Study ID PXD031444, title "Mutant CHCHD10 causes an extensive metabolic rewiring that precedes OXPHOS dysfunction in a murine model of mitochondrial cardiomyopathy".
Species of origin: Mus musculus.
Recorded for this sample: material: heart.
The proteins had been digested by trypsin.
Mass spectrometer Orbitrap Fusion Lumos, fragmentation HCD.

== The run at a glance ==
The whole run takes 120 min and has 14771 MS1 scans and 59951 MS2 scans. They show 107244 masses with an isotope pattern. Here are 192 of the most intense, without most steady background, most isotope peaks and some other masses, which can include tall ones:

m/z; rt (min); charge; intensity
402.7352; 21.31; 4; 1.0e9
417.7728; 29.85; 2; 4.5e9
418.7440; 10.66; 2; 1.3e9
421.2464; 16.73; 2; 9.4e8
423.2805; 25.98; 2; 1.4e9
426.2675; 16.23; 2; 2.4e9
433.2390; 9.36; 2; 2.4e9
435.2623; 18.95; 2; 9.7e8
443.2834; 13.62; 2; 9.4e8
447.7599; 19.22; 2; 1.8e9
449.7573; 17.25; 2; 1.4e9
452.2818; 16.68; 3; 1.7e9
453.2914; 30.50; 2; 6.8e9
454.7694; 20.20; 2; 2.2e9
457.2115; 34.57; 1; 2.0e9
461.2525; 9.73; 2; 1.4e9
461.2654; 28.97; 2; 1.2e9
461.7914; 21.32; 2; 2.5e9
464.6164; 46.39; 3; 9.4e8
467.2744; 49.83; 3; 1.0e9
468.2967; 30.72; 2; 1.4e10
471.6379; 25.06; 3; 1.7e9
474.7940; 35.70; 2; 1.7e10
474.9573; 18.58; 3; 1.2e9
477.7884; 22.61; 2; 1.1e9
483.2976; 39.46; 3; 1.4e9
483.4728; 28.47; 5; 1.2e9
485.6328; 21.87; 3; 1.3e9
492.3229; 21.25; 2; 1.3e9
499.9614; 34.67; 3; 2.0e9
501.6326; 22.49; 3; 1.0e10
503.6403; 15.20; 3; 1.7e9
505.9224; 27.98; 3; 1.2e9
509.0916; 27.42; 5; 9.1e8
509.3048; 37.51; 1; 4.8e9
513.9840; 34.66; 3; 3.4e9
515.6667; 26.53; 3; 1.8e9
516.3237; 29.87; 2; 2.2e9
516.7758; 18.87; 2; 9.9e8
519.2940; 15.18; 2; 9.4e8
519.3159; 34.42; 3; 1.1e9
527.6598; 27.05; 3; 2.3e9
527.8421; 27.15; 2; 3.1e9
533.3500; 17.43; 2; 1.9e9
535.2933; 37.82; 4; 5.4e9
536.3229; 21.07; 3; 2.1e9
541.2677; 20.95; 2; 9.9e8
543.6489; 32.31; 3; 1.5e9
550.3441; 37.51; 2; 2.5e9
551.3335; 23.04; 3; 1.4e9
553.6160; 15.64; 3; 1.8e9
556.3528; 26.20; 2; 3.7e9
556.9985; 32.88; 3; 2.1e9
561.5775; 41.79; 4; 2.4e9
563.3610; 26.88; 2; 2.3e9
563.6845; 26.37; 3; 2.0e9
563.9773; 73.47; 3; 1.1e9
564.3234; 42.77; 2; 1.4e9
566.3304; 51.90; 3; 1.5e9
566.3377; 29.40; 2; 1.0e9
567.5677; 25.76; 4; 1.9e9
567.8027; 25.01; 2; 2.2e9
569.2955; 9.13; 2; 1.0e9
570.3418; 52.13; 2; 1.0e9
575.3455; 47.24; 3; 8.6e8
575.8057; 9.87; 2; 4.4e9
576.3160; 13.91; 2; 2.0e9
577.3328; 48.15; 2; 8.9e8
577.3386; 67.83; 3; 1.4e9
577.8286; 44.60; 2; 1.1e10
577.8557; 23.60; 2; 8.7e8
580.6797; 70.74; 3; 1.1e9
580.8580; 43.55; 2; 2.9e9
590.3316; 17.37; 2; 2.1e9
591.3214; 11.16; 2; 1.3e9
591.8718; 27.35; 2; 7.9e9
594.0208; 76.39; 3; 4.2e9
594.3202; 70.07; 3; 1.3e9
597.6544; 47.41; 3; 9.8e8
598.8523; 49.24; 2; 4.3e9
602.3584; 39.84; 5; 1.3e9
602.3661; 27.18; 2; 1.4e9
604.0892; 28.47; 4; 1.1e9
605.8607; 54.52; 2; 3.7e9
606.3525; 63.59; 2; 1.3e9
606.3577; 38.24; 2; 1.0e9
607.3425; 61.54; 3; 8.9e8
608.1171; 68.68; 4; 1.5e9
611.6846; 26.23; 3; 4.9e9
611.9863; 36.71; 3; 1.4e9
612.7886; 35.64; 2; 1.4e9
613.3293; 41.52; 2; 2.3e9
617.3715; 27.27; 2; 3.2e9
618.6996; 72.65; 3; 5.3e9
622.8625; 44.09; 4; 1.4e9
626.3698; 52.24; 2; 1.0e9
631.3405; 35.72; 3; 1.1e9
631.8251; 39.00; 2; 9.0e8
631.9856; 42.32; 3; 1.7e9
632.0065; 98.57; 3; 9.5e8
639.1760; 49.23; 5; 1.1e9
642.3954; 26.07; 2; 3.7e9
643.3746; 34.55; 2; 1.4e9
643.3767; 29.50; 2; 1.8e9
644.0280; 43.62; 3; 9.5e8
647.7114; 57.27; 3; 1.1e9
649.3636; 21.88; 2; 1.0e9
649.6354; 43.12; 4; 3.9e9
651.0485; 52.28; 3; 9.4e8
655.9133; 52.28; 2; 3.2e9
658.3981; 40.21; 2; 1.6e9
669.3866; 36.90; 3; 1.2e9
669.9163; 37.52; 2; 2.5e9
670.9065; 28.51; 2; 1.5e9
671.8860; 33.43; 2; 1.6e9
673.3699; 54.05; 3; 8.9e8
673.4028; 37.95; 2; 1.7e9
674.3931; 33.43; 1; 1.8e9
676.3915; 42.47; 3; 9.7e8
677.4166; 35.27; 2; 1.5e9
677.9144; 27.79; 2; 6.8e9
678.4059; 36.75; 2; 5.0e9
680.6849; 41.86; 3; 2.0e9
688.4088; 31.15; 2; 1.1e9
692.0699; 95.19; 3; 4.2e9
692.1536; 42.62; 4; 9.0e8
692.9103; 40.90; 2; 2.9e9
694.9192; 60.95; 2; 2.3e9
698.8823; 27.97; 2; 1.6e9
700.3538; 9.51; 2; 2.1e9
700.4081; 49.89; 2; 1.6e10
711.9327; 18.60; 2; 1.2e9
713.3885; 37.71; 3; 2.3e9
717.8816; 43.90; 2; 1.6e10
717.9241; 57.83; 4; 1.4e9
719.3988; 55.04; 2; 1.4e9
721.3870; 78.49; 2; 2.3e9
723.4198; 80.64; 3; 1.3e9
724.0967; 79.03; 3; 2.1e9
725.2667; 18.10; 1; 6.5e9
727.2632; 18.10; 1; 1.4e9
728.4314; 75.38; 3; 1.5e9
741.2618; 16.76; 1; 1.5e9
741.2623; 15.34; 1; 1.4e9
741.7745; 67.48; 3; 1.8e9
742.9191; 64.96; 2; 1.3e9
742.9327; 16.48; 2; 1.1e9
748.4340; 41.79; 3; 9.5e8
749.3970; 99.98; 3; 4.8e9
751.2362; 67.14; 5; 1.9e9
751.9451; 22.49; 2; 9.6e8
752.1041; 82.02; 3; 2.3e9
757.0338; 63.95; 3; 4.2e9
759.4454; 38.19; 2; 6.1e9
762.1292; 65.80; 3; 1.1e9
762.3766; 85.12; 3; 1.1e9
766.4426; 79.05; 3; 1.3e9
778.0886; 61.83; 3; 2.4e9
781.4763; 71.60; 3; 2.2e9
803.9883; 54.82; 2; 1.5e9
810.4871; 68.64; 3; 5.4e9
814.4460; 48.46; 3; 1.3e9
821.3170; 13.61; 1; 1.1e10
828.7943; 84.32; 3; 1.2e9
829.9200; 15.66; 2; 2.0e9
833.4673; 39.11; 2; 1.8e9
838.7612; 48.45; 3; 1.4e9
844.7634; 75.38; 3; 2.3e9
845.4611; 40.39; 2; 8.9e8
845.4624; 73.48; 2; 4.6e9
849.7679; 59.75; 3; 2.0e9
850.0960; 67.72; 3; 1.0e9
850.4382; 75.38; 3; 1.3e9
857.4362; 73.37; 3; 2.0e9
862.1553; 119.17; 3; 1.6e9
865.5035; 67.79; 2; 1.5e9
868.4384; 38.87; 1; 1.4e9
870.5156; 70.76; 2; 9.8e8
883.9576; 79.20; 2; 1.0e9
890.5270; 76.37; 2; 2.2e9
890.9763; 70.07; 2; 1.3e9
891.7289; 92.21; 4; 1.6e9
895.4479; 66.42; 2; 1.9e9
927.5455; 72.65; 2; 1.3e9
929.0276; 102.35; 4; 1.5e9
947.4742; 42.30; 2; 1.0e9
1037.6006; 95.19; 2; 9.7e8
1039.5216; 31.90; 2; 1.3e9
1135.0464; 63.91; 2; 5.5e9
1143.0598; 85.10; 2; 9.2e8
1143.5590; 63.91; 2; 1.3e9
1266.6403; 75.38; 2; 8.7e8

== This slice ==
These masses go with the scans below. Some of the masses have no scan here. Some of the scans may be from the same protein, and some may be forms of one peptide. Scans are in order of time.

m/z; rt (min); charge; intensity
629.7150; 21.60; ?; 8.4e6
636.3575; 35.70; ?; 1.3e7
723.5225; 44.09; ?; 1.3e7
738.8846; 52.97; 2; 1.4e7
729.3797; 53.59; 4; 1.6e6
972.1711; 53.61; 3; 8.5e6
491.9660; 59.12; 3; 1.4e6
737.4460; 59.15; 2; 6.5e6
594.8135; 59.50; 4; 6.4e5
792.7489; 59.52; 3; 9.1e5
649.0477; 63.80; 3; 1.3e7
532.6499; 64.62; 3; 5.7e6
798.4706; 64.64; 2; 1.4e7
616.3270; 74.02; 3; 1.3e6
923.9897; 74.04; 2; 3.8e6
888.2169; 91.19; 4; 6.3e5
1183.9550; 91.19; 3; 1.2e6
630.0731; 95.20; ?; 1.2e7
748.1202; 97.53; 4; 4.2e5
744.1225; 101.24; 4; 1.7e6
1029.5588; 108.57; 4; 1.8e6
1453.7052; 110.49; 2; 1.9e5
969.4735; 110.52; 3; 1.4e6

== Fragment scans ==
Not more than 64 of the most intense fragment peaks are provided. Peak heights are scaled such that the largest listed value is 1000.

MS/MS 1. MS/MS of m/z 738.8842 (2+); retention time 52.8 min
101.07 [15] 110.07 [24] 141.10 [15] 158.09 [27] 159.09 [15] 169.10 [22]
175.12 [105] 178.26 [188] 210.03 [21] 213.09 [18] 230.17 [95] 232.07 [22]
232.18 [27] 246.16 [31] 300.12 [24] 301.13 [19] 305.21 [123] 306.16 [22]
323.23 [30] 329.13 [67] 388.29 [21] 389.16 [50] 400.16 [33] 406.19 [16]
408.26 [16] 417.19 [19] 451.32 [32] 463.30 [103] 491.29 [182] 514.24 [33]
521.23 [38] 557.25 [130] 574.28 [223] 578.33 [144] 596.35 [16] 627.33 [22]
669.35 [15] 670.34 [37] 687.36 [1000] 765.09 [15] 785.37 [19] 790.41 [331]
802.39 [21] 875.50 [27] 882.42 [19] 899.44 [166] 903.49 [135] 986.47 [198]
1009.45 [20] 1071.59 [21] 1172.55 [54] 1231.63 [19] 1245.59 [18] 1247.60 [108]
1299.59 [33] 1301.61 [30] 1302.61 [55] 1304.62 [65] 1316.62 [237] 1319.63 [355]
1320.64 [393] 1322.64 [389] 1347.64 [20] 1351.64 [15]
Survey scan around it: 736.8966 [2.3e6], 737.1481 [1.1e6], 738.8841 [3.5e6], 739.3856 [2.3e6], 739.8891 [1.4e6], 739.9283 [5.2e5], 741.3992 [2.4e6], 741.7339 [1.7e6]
Candidate: (+304.21)-WSPDIPAC(+57.02)AR
Confidence in the match: 99%
Other contenders: n/a
Peak annotations:
PA-CO internal 141.10
y1-NH3 158.09
immonium W 159.09
PA internal 169.10
y1 175.12
PD internal 213.09
AC(+57.02) internal 232.07
y2 246.16
SPD internal 300.12
cleaved tag 305.21
PAC(+57.02) internal 329.13
y3-NH3 389.16
PAC(+57.02)A internal 400.16
y3 406.19
a1 463.30
b1 491.29
y5-NH3 557.25
y5 574.28
b2 578.33
y6-NH3 670.34
y6 687.36
y7-NH3 785.37
b4 790.41
y7 802.39
a5 875.50
y8-NH3 882.42
y8 899.44
b5 903.49
y9 986.47
b7 1071.59

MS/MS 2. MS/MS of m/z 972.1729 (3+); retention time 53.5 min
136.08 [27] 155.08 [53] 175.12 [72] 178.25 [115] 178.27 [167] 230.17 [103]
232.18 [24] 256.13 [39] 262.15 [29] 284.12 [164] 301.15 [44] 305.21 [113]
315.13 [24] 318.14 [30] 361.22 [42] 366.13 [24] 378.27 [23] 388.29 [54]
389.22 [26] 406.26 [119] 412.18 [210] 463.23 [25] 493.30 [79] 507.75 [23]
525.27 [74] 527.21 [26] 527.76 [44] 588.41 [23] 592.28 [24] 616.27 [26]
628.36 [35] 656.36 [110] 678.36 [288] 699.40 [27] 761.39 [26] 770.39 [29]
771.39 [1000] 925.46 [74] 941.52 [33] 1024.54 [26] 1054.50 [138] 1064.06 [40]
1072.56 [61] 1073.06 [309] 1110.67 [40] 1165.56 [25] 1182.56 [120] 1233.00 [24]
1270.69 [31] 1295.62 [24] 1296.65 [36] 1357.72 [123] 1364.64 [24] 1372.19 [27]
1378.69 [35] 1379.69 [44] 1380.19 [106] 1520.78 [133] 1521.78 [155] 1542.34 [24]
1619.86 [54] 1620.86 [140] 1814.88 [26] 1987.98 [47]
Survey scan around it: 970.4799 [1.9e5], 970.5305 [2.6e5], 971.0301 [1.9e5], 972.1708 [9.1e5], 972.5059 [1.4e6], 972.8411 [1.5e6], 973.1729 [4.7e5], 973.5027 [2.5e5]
Candidate: (+304.21)-TSYDPGEQIVYSC(+57.02)K(+304.21)PGYVSR
Confidence in the match: 99%
Other contenders: n/a
Peak annotations:
immonium Y 136.08
PG internal 155.08
y1 175.12
y2 262.15
PGE internal 284.12
cleaved tag 305.21
GEQ internal 315.13
PGY internal 318.14
y3 361.22
SYD internal 366.13
a1 378.27
b1 406.26
PGEQ internal 412.18
b2 493.30
PGEQI internal 525.27
a3 628.36
b3 656.36
y6 678.36
b4 771.39
b6 925.46
b7 1054.50
y16 2+ 1072.56
y7 1110.67
b8 1182.56
y8 1270.69
y9 1357.72
y10 1520.78
y10 M+1 1521.78
y11 1619.86

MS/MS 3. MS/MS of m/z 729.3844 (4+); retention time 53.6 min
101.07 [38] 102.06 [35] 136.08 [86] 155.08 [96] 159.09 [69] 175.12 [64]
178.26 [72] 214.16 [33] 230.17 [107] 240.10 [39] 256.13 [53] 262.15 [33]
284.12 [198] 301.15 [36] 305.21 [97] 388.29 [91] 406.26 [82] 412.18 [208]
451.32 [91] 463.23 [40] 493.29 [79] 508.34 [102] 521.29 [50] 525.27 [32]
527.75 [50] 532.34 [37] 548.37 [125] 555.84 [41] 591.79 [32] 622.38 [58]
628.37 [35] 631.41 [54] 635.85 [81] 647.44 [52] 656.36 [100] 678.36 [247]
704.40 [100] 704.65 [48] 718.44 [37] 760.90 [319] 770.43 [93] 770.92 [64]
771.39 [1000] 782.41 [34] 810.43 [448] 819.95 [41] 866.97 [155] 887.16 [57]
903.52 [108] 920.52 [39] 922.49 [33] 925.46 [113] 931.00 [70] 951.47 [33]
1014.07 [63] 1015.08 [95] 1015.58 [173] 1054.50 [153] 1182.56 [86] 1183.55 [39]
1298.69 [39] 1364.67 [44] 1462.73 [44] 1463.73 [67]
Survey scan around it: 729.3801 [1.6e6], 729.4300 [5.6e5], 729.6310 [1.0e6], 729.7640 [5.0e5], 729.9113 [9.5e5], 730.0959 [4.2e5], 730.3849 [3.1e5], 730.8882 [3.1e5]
The same neutral mass as scan 2, in a different charge state and at about the same time. Shared peaks include scan 2's b3, b4, b6, b7, b8, y1, y2 and y6.
Candidate: (+304.21)-TSYDPGEQIVYSC(+57.02)K(+304.21)PGYVSR
Confidence in the match: 90%
Other contenders: n/a
Peak annotations:
immonium Q 101.07
immonium E 102.06
immonium Y 136.08
PG internal 155.08
y1 175.12
y2 262.15
PGE internal 284.12
cleaved tag 305.21
b1 406.26
PGEQ internal 412.18
b2 493.29
PGEQI internal 525.27
y7 2+ 555.84
a3 628.37
y8 2+ 635.85
b3 656.36
y6 678.36
y10 2+ 760.90
b4 771.39
y11 2+ 810.43
y12 2+ 866.97
y13-NH3 2+ 922.49
b6 925.46
y13 2+ 931.00
b7 1054.50
b8 1182.56
Further peaks fit a co-eluting peptide: (+304.21)-INVSGQWEGEC(+57.02)NGK(+304.21)/3 at m/z 729.38, with y1 451.32, y2 508.34, b2 532.34, y3 622.38, b3 631.41, b4 718.44, y4 782.41, b6 903.52

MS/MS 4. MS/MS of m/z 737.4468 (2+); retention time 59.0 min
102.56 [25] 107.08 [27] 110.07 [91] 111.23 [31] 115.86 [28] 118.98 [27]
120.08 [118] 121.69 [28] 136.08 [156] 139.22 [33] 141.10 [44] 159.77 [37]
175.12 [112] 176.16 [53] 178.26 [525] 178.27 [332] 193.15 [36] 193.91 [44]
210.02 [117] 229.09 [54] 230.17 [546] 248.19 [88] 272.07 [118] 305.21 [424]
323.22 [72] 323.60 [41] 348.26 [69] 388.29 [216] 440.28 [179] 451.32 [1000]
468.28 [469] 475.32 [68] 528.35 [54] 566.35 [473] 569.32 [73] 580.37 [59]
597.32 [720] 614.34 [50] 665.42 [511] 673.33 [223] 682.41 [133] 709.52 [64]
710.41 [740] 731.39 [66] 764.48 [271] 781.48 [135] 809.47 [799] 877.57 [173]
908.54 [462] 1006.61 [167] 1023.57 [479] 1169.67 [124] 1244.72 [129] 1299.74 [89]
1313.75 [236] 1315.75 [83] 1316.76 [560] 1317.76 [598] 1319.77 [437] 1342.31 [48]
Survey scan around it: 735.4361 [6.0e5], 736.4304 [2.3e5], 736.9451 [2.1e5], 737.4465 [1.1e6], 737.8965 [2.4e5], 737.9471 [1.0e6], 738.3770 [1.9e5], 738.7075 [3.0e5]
Candidate: (+304.21)-YELVVDK(+304.21)
Confidence in the match: 99%
Other contenders: n/a
Peak annotations:
immonium Y 136.08
cleaved tag 305.21
a1 440.28
y1 451.32
b1 468.28
y2 566.35
a2 569.32
b2 597.32
y3 665.42
a3 682.41
b3 710.41
y4 764.48
a4 781.48
b4 809.47
y5 877.57
b5 908.54
y6 1006.61
b6 1023.57

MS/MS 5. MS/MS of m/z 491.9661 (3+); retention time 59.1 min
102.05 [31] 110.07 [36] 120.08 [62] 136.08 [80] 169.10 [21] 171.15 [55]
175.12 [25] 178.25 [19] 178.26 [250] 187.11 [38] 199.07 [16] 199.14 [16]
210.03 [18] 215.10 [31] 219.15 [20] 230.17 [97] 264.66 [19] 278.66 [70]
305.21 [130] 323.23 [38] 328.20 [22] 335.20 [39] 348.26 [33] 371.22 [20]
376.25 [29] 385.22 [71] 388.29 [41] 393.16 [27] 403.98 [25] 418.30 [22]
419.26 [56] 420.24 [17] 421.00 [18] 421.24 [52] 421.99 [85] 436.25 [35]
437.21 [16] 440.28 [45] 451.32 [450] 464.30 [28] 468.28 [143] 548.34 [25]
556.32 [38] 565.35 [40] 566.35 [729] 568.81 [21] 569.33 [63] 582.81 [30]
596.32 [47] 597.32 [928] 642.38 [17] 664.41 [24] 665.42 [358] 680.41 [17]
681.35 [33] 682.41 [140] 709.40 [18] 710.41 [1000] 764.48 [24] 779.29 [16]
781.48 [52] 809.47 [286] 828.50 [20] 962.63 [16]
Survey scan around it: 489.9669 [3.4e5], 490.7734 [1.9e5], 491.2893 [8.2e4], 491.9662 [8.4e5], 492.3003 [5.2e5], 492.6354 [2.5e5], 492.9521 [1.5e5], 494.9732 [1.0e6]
Same neutral mass as scan 4, at another charge and at about the same time. Shared peaks include that scan's b1, b2, b3, b4, y1, y2, y3 and y4.
Candidate: (+304.21)-YELVVDK(+304.21)
Confidence in the match: 98%
Other contenders: n/a
Peak annotations:
immonium E 102.05
immonium Y 136.08
VV-CO internal 171.15
VD-CO internal 187.11
VV internal 199.14
VD internal 215.10
cleaved tag 305.21
a1 440.28
y1 451.32
b1 468.28
y2-H2O 548.34
y2 566.35
a2 569.33
b2 597.32
y3 665.42
a3 682.41
b3 710.41
y4 764.48
a4 781.48
b4 809.47

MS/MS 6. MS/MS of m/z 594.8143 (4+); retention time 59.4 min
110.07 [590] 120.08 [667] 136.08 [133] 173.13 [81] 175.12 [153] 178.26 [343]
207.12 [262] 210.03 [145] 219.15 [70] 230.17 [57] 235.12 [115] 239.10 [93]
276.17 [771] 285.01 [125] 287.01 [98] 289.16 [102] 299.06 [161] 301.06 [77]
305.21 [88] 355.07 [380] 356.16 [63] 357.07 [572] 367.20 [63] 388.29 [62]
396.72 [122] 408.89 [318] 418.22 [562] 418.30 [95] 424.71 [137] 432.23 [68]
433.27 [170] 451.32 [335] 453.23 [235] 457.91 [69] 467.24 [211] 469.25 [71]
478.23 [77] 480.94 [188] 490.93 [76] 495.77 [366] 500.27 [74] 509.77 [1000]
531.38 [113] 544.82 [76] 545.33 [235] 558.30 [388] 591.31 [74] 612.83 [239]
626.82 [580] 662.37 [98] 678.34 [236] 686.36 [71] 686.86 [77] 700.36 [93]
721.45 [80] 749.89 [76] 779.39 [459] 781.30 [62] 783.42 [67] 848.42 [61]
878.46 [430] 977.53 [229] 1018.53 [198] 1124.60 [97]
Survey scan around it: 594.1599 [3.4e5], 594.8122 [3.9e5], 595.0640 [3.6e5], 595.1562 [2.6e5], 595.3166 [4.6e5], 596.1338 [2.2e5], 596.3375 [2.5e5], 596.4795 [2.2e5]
Candidate: (+304.21)-QYHDGLPHFVVTSISDTR
Confidence in the match: 99%
Other contenders: n/a
Peak annotations:
immonium H 110.07
immonium F 120.08
immonium Y 136.08
y1 175.12
PH-CO internal 207.12
PH internal 235.12
y2 276.17
cleaved tag 305.21
b3 2+ 367.20
b8 3+ 418.22
b4 2+ 424.71
b1 433.27
b5 2+ 453.23
b9 3+ 467.24
y4 478.23
b10 3+ 500.27
b6 2+ 509.77
b7 2+ 558.30
y5 591.31
b8 2+ 626.82
y6 678.34
b9 2+ 700.36
b10 2+ 749.89
y7 779.39
b4 848.42
y8 878.46
y9 977.53
b6 1018.53
y10 1124.60

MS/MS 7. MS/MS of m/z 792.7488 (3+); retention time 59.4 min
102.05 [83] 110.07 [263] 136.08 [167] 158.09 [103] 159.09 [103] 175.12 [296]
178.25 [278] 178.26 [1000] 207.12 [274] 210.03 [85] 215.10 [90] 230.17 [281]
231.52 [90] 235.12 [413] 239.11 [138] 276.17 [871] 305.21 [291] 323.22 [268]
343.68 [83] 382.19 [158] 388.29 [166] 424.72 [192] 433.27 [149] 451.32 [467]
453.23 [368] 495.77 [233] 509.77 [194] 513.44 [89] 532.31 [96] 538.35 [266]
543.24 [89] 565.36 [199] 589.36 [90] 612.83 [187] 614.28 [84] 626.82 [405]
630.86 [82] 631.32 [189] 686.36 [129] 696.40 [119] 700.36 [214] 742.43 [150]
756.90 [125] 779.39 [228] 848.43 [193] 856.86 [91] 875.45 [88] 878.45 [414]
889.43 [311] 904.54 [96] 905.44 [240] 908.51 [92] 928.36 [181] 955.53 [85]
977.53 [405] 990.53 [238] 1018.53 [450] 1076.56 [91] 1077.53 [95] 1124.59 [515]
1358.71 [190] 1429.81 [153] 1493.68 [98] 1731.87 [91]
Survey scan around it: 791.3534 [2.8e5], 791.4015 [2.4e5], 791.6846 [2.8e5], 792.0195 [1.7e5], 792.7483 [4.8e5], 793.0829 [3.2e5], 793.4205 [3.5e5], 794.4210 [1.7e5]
The same neutral mass as scan 6, in a different charge state and at about the same time. Shared peaks include scan 6's b8 2+, b9 2+, y1, y2, y7, y8, y9 and y10.
Candidate: (+304.21)-QYHDGLPHFVVTSISDTR
Confidence in the match: 99%
Other contenders: n/a
Peak annotations:
immonium H 110.07
immonium Y 136.08
y1-NH3 158.09
y1 175.12
PH-CO internal 207.12
PH internal 235.12
y2 276.17
cleaved tag 305.21
PHF internal 382.19
b4 2+ 424.72
b1 433.27
b5 2+ 453.23
b6 2+ 509.77
b8 2+ 626.82
b9 2+ 700.36
y7 779.39
b4 848.43
y8 878.45
b5 905.44
y9 977.53
a6 990.53
b6 1018.53
y10 1124.59
y12 1358.71

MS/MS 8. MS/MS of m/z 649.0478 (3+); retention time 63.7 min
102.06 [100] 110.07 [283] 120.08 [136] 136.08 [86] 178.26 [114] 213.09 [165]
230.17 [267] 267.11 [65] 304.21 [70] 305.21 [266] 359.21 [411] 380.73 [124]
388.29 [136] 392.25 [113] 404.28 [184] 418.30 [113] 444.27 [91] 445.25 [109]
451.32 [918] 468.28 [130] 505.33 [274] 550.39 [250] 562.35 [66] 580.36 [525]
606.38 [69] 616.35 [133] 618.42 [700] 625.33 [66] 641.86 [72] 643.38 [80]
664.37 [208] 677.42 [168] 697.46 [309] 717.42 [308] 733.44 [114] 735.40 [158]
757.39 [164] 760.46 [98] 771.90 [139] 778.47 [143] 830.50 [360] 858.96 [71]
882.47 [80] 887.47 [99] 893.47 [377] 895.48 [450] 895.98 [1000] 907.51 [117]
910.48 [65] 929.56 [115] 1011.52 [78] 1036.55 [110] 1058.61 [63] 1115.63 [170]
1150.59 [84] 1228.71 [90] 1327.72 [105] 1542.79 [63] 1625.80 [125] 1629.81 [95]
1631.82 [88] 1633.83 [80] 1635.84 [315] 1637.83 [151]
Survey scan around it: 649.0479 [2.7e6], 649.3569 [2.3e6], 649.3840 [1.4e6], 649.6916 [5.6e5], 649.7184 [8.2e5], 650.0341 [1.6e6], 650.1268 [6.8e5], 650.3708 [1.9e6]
Candidate: (+304.21)-SLLPDVEGLHEK(+304.21)
Confidence in the match: 99%
Other contenders: n/a
Peak annotations:
immonium E 102.06
immonium H 110.07
PD internal 213.09
HE internal 267.11
cleaved tag 305.21
y3 2+ 359.21
b1 392.25
y5 2+ 444.27
y1 451.32
b2 505.33
y2-H2O 562.35
y2 580.36
b3 618.42
precursor-NH3 3+ 643.38
y9 2+ 664.37
b4-H2O 697.46
y3 717.42
b5 830.50
b6 929.56
b7 1058.61
b8 1115.63
b9 1228.71
y9 1327.72

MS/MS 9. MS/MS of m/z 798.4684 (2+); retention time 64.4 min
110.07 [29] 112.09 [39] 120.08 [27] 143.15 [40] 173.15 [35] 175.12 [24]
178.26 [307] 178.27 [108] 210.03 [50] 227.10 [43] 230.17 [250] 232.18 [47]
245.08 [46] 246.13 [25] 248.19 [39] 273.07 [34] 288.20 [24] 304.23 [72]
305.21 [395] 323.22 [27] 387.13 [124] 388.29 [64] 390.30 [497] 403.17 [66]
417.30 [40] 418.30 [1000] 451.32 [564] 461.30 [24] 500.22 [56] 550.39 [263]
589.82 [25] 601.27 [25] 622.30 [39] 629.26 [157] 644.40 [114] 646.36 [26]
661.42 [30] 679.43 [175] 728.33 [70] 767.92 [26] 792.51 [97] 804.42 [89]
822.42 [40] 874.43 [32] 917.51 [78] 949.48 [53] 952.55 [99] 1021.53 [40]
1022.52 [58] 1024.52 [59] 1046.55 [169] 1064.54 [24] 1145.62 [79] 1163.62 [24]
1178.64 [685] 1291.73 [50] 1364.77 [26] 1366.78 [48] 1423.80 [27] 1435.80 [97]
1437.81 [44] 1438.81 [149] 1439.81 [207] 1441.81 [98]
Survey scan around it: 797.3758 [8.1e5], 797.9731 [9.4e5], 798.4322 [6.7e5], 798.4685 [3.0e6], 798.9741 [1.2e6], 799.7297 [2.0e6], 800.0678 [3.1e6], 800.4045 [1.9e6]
Candidate: (+304.21)-LPEC(+57.02)LEVK(+304.21)
Confidence in the match: 99%
Other contenders: n/a
Peak annotations:
PE internal 227.10
cleaved tag 305.21
PEC(+57.02) internal 387.13
a1 390.30
EC(+57.02)L internal 403.17
b1 418.30
y1 451.32
PEC(+57.02)L internal 500.22
y2 550.39
y7 2+ 589.82
PEC(+57.02)LE internal 629.26
b3 644.40
y3-H2O 661.42
y3 679.43
PEC(+57.02)LEV internal 728.33
y4 792.51
b4 804.42
b5 917.51
y5 952.55
b6 1046.55
b7 1145.62
y7 1178.64

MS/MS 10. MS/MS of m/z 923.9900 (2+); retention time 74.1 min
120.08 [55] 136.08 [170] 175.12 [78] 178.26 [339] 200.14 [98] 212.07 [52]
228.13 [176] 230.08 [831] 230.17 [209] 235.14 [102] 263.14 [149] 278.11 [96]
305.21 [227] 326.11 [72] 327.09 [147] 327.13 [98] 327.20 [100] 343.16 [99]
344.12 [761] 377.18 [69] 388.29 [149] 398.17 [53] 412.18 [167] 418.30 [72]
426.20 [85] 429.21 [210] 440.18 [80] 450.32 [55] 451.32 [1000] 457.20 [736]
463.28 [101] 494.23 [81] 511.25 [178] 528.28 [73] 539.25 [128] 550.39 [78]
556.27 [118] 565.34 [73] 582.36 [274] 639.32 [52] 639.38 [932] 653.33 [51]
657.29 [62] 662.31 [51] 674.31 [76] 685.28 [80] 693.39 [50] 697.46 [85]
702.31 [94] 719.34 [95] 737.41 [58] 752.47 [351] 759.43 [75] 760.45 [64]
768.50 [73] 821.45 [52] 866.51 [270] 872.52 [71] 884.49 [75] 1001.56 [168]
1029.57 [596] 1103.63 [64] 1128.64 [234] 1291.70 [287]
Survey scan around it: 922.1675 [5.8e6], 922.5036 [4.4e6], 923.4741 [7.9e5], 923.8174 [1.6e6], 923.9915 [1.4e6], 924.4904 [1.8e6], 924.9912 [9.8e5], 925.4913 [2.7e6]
Candidate: NDNLVYVYNLGMK(+304.21)
Confidence in the match: 99%
Other contenders: n/a
Peak annotations:
immonium Y 136.08
NL-CO internal 200.14
b2-H2O 212.07
NL internal 228.13
b2 230.08
VY-CO internal 235.14
VY internal 263.14
YN internal 278.11
cleaved tag 305.21
b3-H2O 326.11
b3-NH3 327.09
NLV internal 327.20
DNL internal 343.16
b3 344.12
VYN internal 377.18
YVY internal 426.20
a4 429.21
b4-NH3 440.18
y1 451.32
b4 457.20
a5 528.28
b5-NH3 539.25
b5 556.27
y2-NH3 565.34
y2 582.36
y3 639.38
b6-NH3 702.31
b6 719.34
y4 752.47
y5 866.51
y6 1029.57
y7 1128.64
y8 1291.70

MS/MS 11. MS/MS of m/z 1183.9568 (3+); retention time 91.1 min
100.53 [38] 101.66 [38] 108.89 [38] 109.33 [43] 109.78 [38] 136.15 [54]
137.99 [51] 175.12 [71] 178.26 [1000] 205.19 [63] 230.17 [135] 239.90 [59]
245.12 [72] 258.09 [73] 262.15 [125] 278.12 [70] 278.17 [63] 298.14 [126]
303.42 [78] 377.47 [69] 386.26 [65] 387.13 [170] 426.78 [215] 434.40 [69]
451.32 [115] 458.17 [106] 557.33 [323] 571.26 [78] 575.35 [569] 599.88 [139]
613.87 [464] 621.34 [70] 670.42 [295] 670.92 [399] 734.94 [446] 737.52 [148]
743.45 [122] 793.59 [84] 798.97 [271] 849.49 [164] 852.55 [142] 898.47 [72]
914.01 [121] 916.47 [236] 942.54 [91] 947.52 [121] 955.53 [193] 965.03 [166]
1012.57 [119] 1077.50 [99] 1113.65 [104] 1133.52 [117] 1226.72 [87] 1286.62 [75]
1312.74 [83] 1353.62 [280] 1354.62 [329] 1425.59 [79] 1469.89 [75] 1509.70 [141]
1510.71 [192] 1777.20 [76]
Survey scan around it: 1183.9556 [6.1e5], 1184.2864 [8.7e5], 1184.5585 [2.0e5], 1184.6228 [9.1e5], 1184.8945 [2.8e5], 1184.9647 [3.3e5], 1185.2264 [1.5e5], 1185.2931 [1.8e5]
Candidate: (+304.21)-K(+304.21)DFNLLEQTETLGVGYGC(+57.02)PEDSLISR
Confidence in the match: 99%
Other contenders: n/a
Peak annotations:
y1 175.12
y2-NH3 245.12
C(+57.02)P internal 258.09
y2 262.15
GYG internal 278.12
C(+57.02)PE internal 387.13
b2 2+ 426.78
b4 2+ 557.33
y5 575.35
b5 2+ 613.87
b6 2+ 670.42
b6 2+ M+1 670.92
b7 2+ 734.94
b1 737.52
b8 2+ 798.97
b9 2+ 849.49
b2 852.55
y8-H2O 898.47
b10 2+ 914.01
y8 916.47
b11-H2O 2+ 955.53
b12-NH3 2+ 1012.57
b4 1113.65
y10 1133.52
b5 1226.72
y12 1353.62
y12 M+1 1354.62
y14 1509.70
y14 M+1 1510.71

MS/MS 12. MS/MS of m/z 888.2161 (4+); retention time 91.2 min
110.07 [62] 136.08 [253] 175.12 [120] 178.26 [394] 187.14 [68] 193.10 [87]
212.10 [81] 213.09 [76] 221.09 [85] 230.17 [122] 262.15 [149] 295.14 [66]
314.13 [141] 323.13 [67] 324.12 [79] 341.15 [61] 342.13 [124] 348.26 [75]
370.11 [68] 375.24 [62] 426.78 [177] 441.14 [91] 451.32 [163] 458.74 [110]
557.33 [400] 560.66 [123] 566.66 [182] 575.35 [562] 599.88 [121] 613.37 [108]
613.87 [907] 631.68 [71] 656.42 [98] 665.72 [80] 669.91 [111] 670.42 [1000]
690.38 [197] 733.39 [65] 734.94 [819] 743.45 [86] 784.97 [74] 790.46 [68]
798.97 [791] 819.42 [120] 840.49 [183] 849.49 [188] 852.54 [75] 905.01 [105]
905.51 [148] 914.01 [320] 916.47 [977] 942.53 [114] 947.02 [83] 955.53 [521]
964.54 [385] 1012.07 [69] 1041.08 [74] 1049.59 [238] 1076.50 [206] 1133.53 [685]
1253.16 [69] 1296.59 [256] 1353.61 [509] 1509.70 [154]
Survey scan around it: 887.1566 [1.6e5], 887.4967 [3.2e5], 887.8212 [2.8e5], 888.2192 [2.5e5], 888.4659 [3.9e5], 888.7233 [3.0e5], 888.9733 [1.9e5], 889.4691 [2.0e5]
The same neutral mass as scan 11, at another charge and at about the same time. Shared peaks include that scan's b10 2+, y1, y2, y5, y8, y10, y12 and y14.
Candidate: (+304.21)-K(+304.21)DFNLLEQTETLGVGYGC(+57.02)PEDSLISR
Confidence in the match: 99%
Other contenders: n/a
Peak annotations:
immonium Y 136.08
y1 175.12
GY-CO internal 193.10
GY internal 221.09
y2 262.15
PED-H2O internal 324.12
PED internal 342.13
y3 375.24
b2 2+ 426.78
y8 2+ 458.74
b4 2+ 557.33
y5 575.35
b5 2+ 613.87
b6 2+ 670.42
y6 690.38
b7 2+ 734.94
b8 2+ 798.97
y7 819.42
b9-H2O 2+ 840.49
b9 2+ 849.49
b2 852.54
b10-H2O 2+ 905.01
b10-NH3 2+ 905.51
b10 2+ 914.01
y8 916.47
b11-H2O 2+ 955.53
b11 2+ 964.54
b12-H2O 2+ 1012.07
b13-NH3 2+ 1041.08
b13 2+ 1049.59
y9 1076.50
y10 1133.53
y11 1296.59
y12 1353.61
y14 1509.70

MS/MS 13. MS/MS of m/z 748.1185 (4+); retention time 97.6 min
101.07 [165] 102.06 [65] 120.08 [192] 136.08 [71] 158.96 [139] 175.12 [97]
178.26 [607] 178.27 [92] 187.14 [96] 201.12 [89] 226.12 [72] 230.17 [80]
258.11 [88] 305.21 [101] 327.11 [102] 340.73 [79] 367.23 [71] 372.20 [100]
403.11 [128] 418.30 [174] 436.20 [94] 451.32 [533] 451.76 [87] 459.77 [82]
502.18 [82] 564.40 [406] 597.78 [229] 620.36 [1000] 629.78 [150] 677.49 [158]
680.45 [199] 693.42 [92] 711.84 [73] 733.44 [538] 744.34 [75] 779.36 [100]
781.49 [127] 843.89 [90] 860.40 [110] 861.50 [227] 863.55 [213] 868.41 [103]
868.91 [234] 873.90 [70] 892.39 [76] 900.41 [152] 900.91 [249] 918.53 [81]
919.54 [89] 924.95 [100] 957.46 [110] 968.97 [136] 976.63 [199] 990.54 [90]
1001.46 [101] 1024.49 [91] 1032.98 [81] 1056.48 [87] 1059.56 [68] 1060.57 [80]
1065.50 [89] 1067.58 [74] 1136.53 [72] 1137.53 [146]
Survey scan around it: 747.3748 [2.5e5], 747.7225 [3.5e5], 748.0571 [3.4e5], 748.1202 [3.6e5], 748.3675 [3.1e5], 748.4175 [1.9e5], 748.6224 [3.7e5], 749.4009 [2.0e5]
Candidate: (+304.21)-LSDLQESINQALDHVRDAEDM(+15.99)NR
Confidence in the match: 90%
Other contenders: n/a
Peak annotations:
immonium Q 101.07
immonium E 102.06
y1 175.12
cleaved tag 305.21
y3-CH4SO 372.20
b1 418.30
y3 436.20
y10-CH4SO 2+ 597.78
b3 620.36
y10 2+ 629.78
b4 733.44
y13 2+ 779.36
b5 861.50
y15-CH4SO 2+ 868.41
y15 2+ 900.41
y15 2+ M+1 900.91
b6 990.54
y18-NH3 2+ 1056.48
b7-H2O 1059.56
b7-H2O M+1 1060.57

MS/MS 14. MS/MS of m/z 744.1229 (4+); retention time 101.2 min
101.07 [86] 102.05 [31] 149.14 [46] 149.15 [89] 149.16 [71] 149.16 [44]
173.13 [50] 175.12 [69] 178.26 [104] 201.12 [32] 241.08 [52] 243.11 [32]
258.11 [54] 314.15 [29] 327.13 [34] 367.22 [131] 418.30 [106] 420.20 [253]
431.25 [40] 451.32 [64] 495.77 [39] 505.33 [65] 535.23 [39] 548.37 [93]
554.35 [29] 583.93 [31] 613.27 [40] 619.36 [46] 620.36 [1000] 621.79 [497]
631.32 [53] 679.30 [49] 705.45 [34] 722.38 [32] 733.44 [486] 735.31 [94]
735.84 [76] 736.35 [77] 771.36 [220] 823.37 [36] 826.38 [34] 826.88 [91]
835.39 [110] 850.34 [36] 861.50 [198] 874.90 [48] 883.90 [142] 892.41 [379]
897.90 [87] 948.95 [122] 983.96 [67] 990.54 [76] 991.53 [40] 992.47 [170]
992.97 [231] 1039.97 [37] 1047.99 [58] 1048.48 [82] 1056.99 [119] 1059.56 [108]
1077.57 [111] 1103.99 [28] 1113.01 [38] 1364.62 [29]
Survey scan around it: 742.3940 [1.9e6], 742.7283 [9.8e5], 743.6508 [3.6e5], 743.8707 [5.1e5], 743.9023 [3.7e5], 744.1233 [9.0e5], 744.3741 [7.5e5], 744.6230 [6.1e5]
Relative to scan 13, this peptide measures about 15.98 Da lighter. Recurring here: scan 13's b1, b3, b4, b5, b6 and y1. Shifted by that mass, divided by the ion's charge: that scan's y10 2+ to 621.79, y13 2+ to 771.36, y15 2+ to 892.41.
Candidate: (+304.21)-LSDLQESINQALDHVRDAEDMNR
Confidence in the match: 99%
Other contenders: n/a
Peak annotations:
immonium Q 101.07
immonium E 102.05
SI-CO internal 173.13
y1 175.12
SI internal 201.12
NQ internal 243.11
QE internal 258.11
NQA internal 314.15
b1 418.30
y3 420.20
b2 505.33
y4 535.23
y10-NH3 2+ 613.27
b3 620.36
y10 2+ 621.79
y11 2+ 679.30
a4 705.45
b4 733.44
y6 735.31
y12 2+ 735.84
y12 2+ M+1 736.35
y13 2+ 771.36
y14-H2O 2+ 826.38
y14-NH3 2+ 826.88
y14 2+ 835.39
y7 850.34
b5 861.50
y15-NH3 2+ 883.90
y15 2+ 892.41
y16 2+ 948.95
y17-NH3 2+ 983.96
b6 990.54
y17 2+ 992.47
y17 2+ M+1 992.97
y18-H2O 2+ 1047.99
y18-NH3 2+ 1048.48
y18 2+ 1056.99
b7-H2O 1059.56
b7 1077.57

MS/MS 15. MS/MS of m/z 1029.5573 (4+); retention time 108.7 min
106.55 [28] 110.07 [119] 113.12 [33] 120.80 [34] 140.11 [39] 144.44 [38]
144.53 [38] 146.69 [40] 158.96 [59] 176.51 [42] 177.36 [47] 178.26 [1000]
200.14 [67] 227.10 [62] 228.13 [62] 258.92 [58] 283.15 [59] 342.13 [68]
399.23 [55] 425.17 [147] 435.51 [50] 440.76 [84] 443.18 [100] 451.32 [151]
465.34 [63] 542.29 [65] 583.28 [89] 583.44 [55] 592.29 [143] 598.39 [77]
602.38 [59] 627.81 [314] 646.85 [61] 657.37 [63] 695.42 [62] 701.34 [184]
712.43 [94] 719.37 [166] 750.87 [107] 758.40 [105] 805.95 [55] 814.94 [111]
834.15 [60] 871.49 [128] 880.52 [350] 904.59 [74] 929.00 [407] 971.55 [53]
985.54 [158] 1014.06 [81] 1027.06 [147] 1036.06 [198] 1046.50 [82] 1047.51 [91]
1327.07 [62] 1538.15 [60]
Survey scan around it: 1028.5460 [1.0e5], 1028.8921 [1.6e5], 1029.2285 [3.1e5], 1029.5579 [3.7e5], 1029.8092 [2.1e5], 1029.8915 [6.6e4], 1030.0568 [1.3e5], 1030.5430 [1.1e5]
Candidate: (+304.21)-K(+304.21)GEFAGDDSLLDLTPEDTVFYVGGVPANFK(+304.21) as its M+1 isotope
Confidence in the match: 90%
Other contenders: n/a
Peak annotations:
PED internal 342.13
y5 2+ 440.76
TPED internal 443.18
y1 451.32
y2 598.39
b7 2+ 657.37
y3 712.43
b9 2+ 758.40
b10 2+ 814.94
b11 2+ 871.49
y5 880.52
b12 2+ 929.00
b13 2+ 985.54
b14-H2O 2+ 1027.06
b14 2+ 1036.06

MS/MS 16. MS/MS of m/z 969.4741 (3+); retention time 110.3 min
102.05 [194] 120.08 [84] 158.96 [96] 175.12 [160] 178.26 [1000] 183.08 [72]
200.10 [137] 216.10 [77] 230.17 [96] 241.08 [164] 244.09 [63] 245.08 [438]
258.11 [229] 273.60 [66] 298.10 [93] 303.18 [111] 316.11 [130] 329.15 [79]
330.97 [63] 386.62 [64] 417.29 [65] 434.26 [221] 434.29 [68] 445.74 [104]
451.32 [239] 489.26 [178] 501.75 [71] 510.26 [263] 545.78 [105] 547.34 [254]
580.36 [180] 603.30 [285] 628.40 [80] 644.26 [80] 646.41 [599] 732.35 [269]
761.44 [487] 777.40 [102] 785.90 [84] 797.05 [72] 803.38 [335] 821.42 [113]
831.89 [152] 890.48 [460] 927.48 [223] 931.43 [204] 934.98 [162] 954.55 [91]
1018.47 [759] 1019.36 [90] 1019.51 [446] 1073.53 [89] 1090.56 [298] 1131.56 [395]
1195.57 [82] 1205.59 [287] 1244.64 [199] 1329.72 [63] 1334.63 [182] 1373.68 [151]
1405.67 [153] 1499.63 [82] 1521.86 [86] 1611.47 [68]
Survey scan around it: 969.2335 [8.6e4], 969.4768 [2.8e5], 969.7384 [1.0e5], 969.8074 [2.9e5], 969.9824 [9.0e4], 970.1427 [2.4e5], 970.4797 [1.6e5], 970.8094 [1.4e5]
Candidate: (+304.21)-ELVDEEADEAQELLSQAENWQR
Confidence in the match: 99%
Other contenders: n/a
Peak annotations:
immonium E 102.05
y1 175.12
AQ internal 200.10
SQ internal 216.10
EN internal 244.09
DE internal 245.08
QE internal 258.11
EAD-H2O internal 298.10
y2 303.18
EAD internal 316.11
EAQ internal 329.15
b1 434.26
y3 489.26
b2 547.34
y4 603.30
b3-H2O 628.40
b3 646.41
y5 732.35
b4 761.44
y6 803.38
b5 890.48
y7 931.43
y8 1018.47
b7 1090.56
y9 1131.56
b8 1205.59
y10 1244.64
b9 1334.63
y11 1373.68
b10 1405.67

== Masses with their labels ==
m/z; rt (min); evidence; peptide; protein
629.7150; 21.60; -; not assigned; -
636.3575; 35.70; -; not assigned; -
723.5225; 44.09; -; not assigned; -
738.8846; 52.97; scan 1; (+304.21)-WSPDIPAC(+57.02)AR; Apoh
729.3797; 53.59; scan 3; (+304.21)-TSYDPGEQIVYSC(+57.02)K(+304.21)PGYVSR; Apoh
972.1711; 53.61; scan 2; (+304.21)-TSYDPGEQIVYSC(+57.02)K(+304.21)PGYVSR; Apoh
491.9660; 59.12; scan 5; (+304.21)-YELVVDK(+304.21); Lama4
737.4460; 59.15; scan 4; (+304.21)-YELVVDK(+304.21); Lama4
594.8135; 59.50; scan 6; (+304.21)-QYHDGLPHFVVTSISDTR; Lama4
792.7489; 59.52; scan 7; (+304.21)-QYHDGLPHFVVTSISDTR; Lama4
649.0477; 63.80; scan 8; (+304.21)-SLLPDVEGLHEK(+304.21); Lama4
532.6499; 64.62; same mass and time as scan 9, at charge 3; (+304.21)-LPEC(+57.02)LEVK(+304.21); Apoh
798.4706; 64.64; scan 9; (+304.21)-LPEC(+57.02)LEVK(+304.21); Apoh
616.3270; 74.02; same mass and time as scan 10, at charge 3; NDNLVYVYNLGMK(+304.21); Lama4
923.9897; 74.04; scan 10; NDNLVYVYNLGMK(+304.21); Lama4
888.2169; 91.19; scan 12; (+304.21)-K(+304.21)DFNLLEQTETLGVGYGC(+57.02)PEDSLISR; Lama4
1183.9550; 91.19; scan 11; (+304.21)-K(+304.21)DFNLLEQTETLGVGYGC(+57.02)PEDSLISR; Lama4
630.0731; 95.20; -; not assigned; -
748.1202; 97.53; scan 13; (+304.21)-LSDLQESINQALDHVRDAEDM(+15.99)NR; Lama4
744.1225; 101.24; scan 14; (+304.21)-LSDLQESINQALDHVRDAEDMNR; Lama4
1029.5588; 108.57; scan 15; (+304.21)-K(+304.21)GEFAGDDSLLDLTPEDTVFYVGGVPANFK(+304.21) as its M+1 isotope; Lama4
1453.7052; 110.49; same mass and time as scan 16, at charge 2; (+304.21)-ELVDEEADEAQELLSQAENWQR; Lama4
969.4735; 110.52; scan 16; (+304.21)-ELVDEEADEAQELLSQAENWQR; Lama4

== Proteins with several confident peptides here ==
- Scans 1, 2, 3 and 9: 3 peptides of Beta-2-glycoprotein 1 (Apoh, Q01339). These scans cover residues 39-58, 130-139 and 197-204 of its 345 residues.
- Scans 4, 5, 6, 7, 8, 10, 11, 12, 13, 14, 15 and 16: 8 peptides of Laminin subunit alpha-4 (Lama4, P97927). These scans cover residues 341-352, 434-455, 478-500, 896-908, 958-987, 1205-1230 and 1301-1325 of its 1816 residues.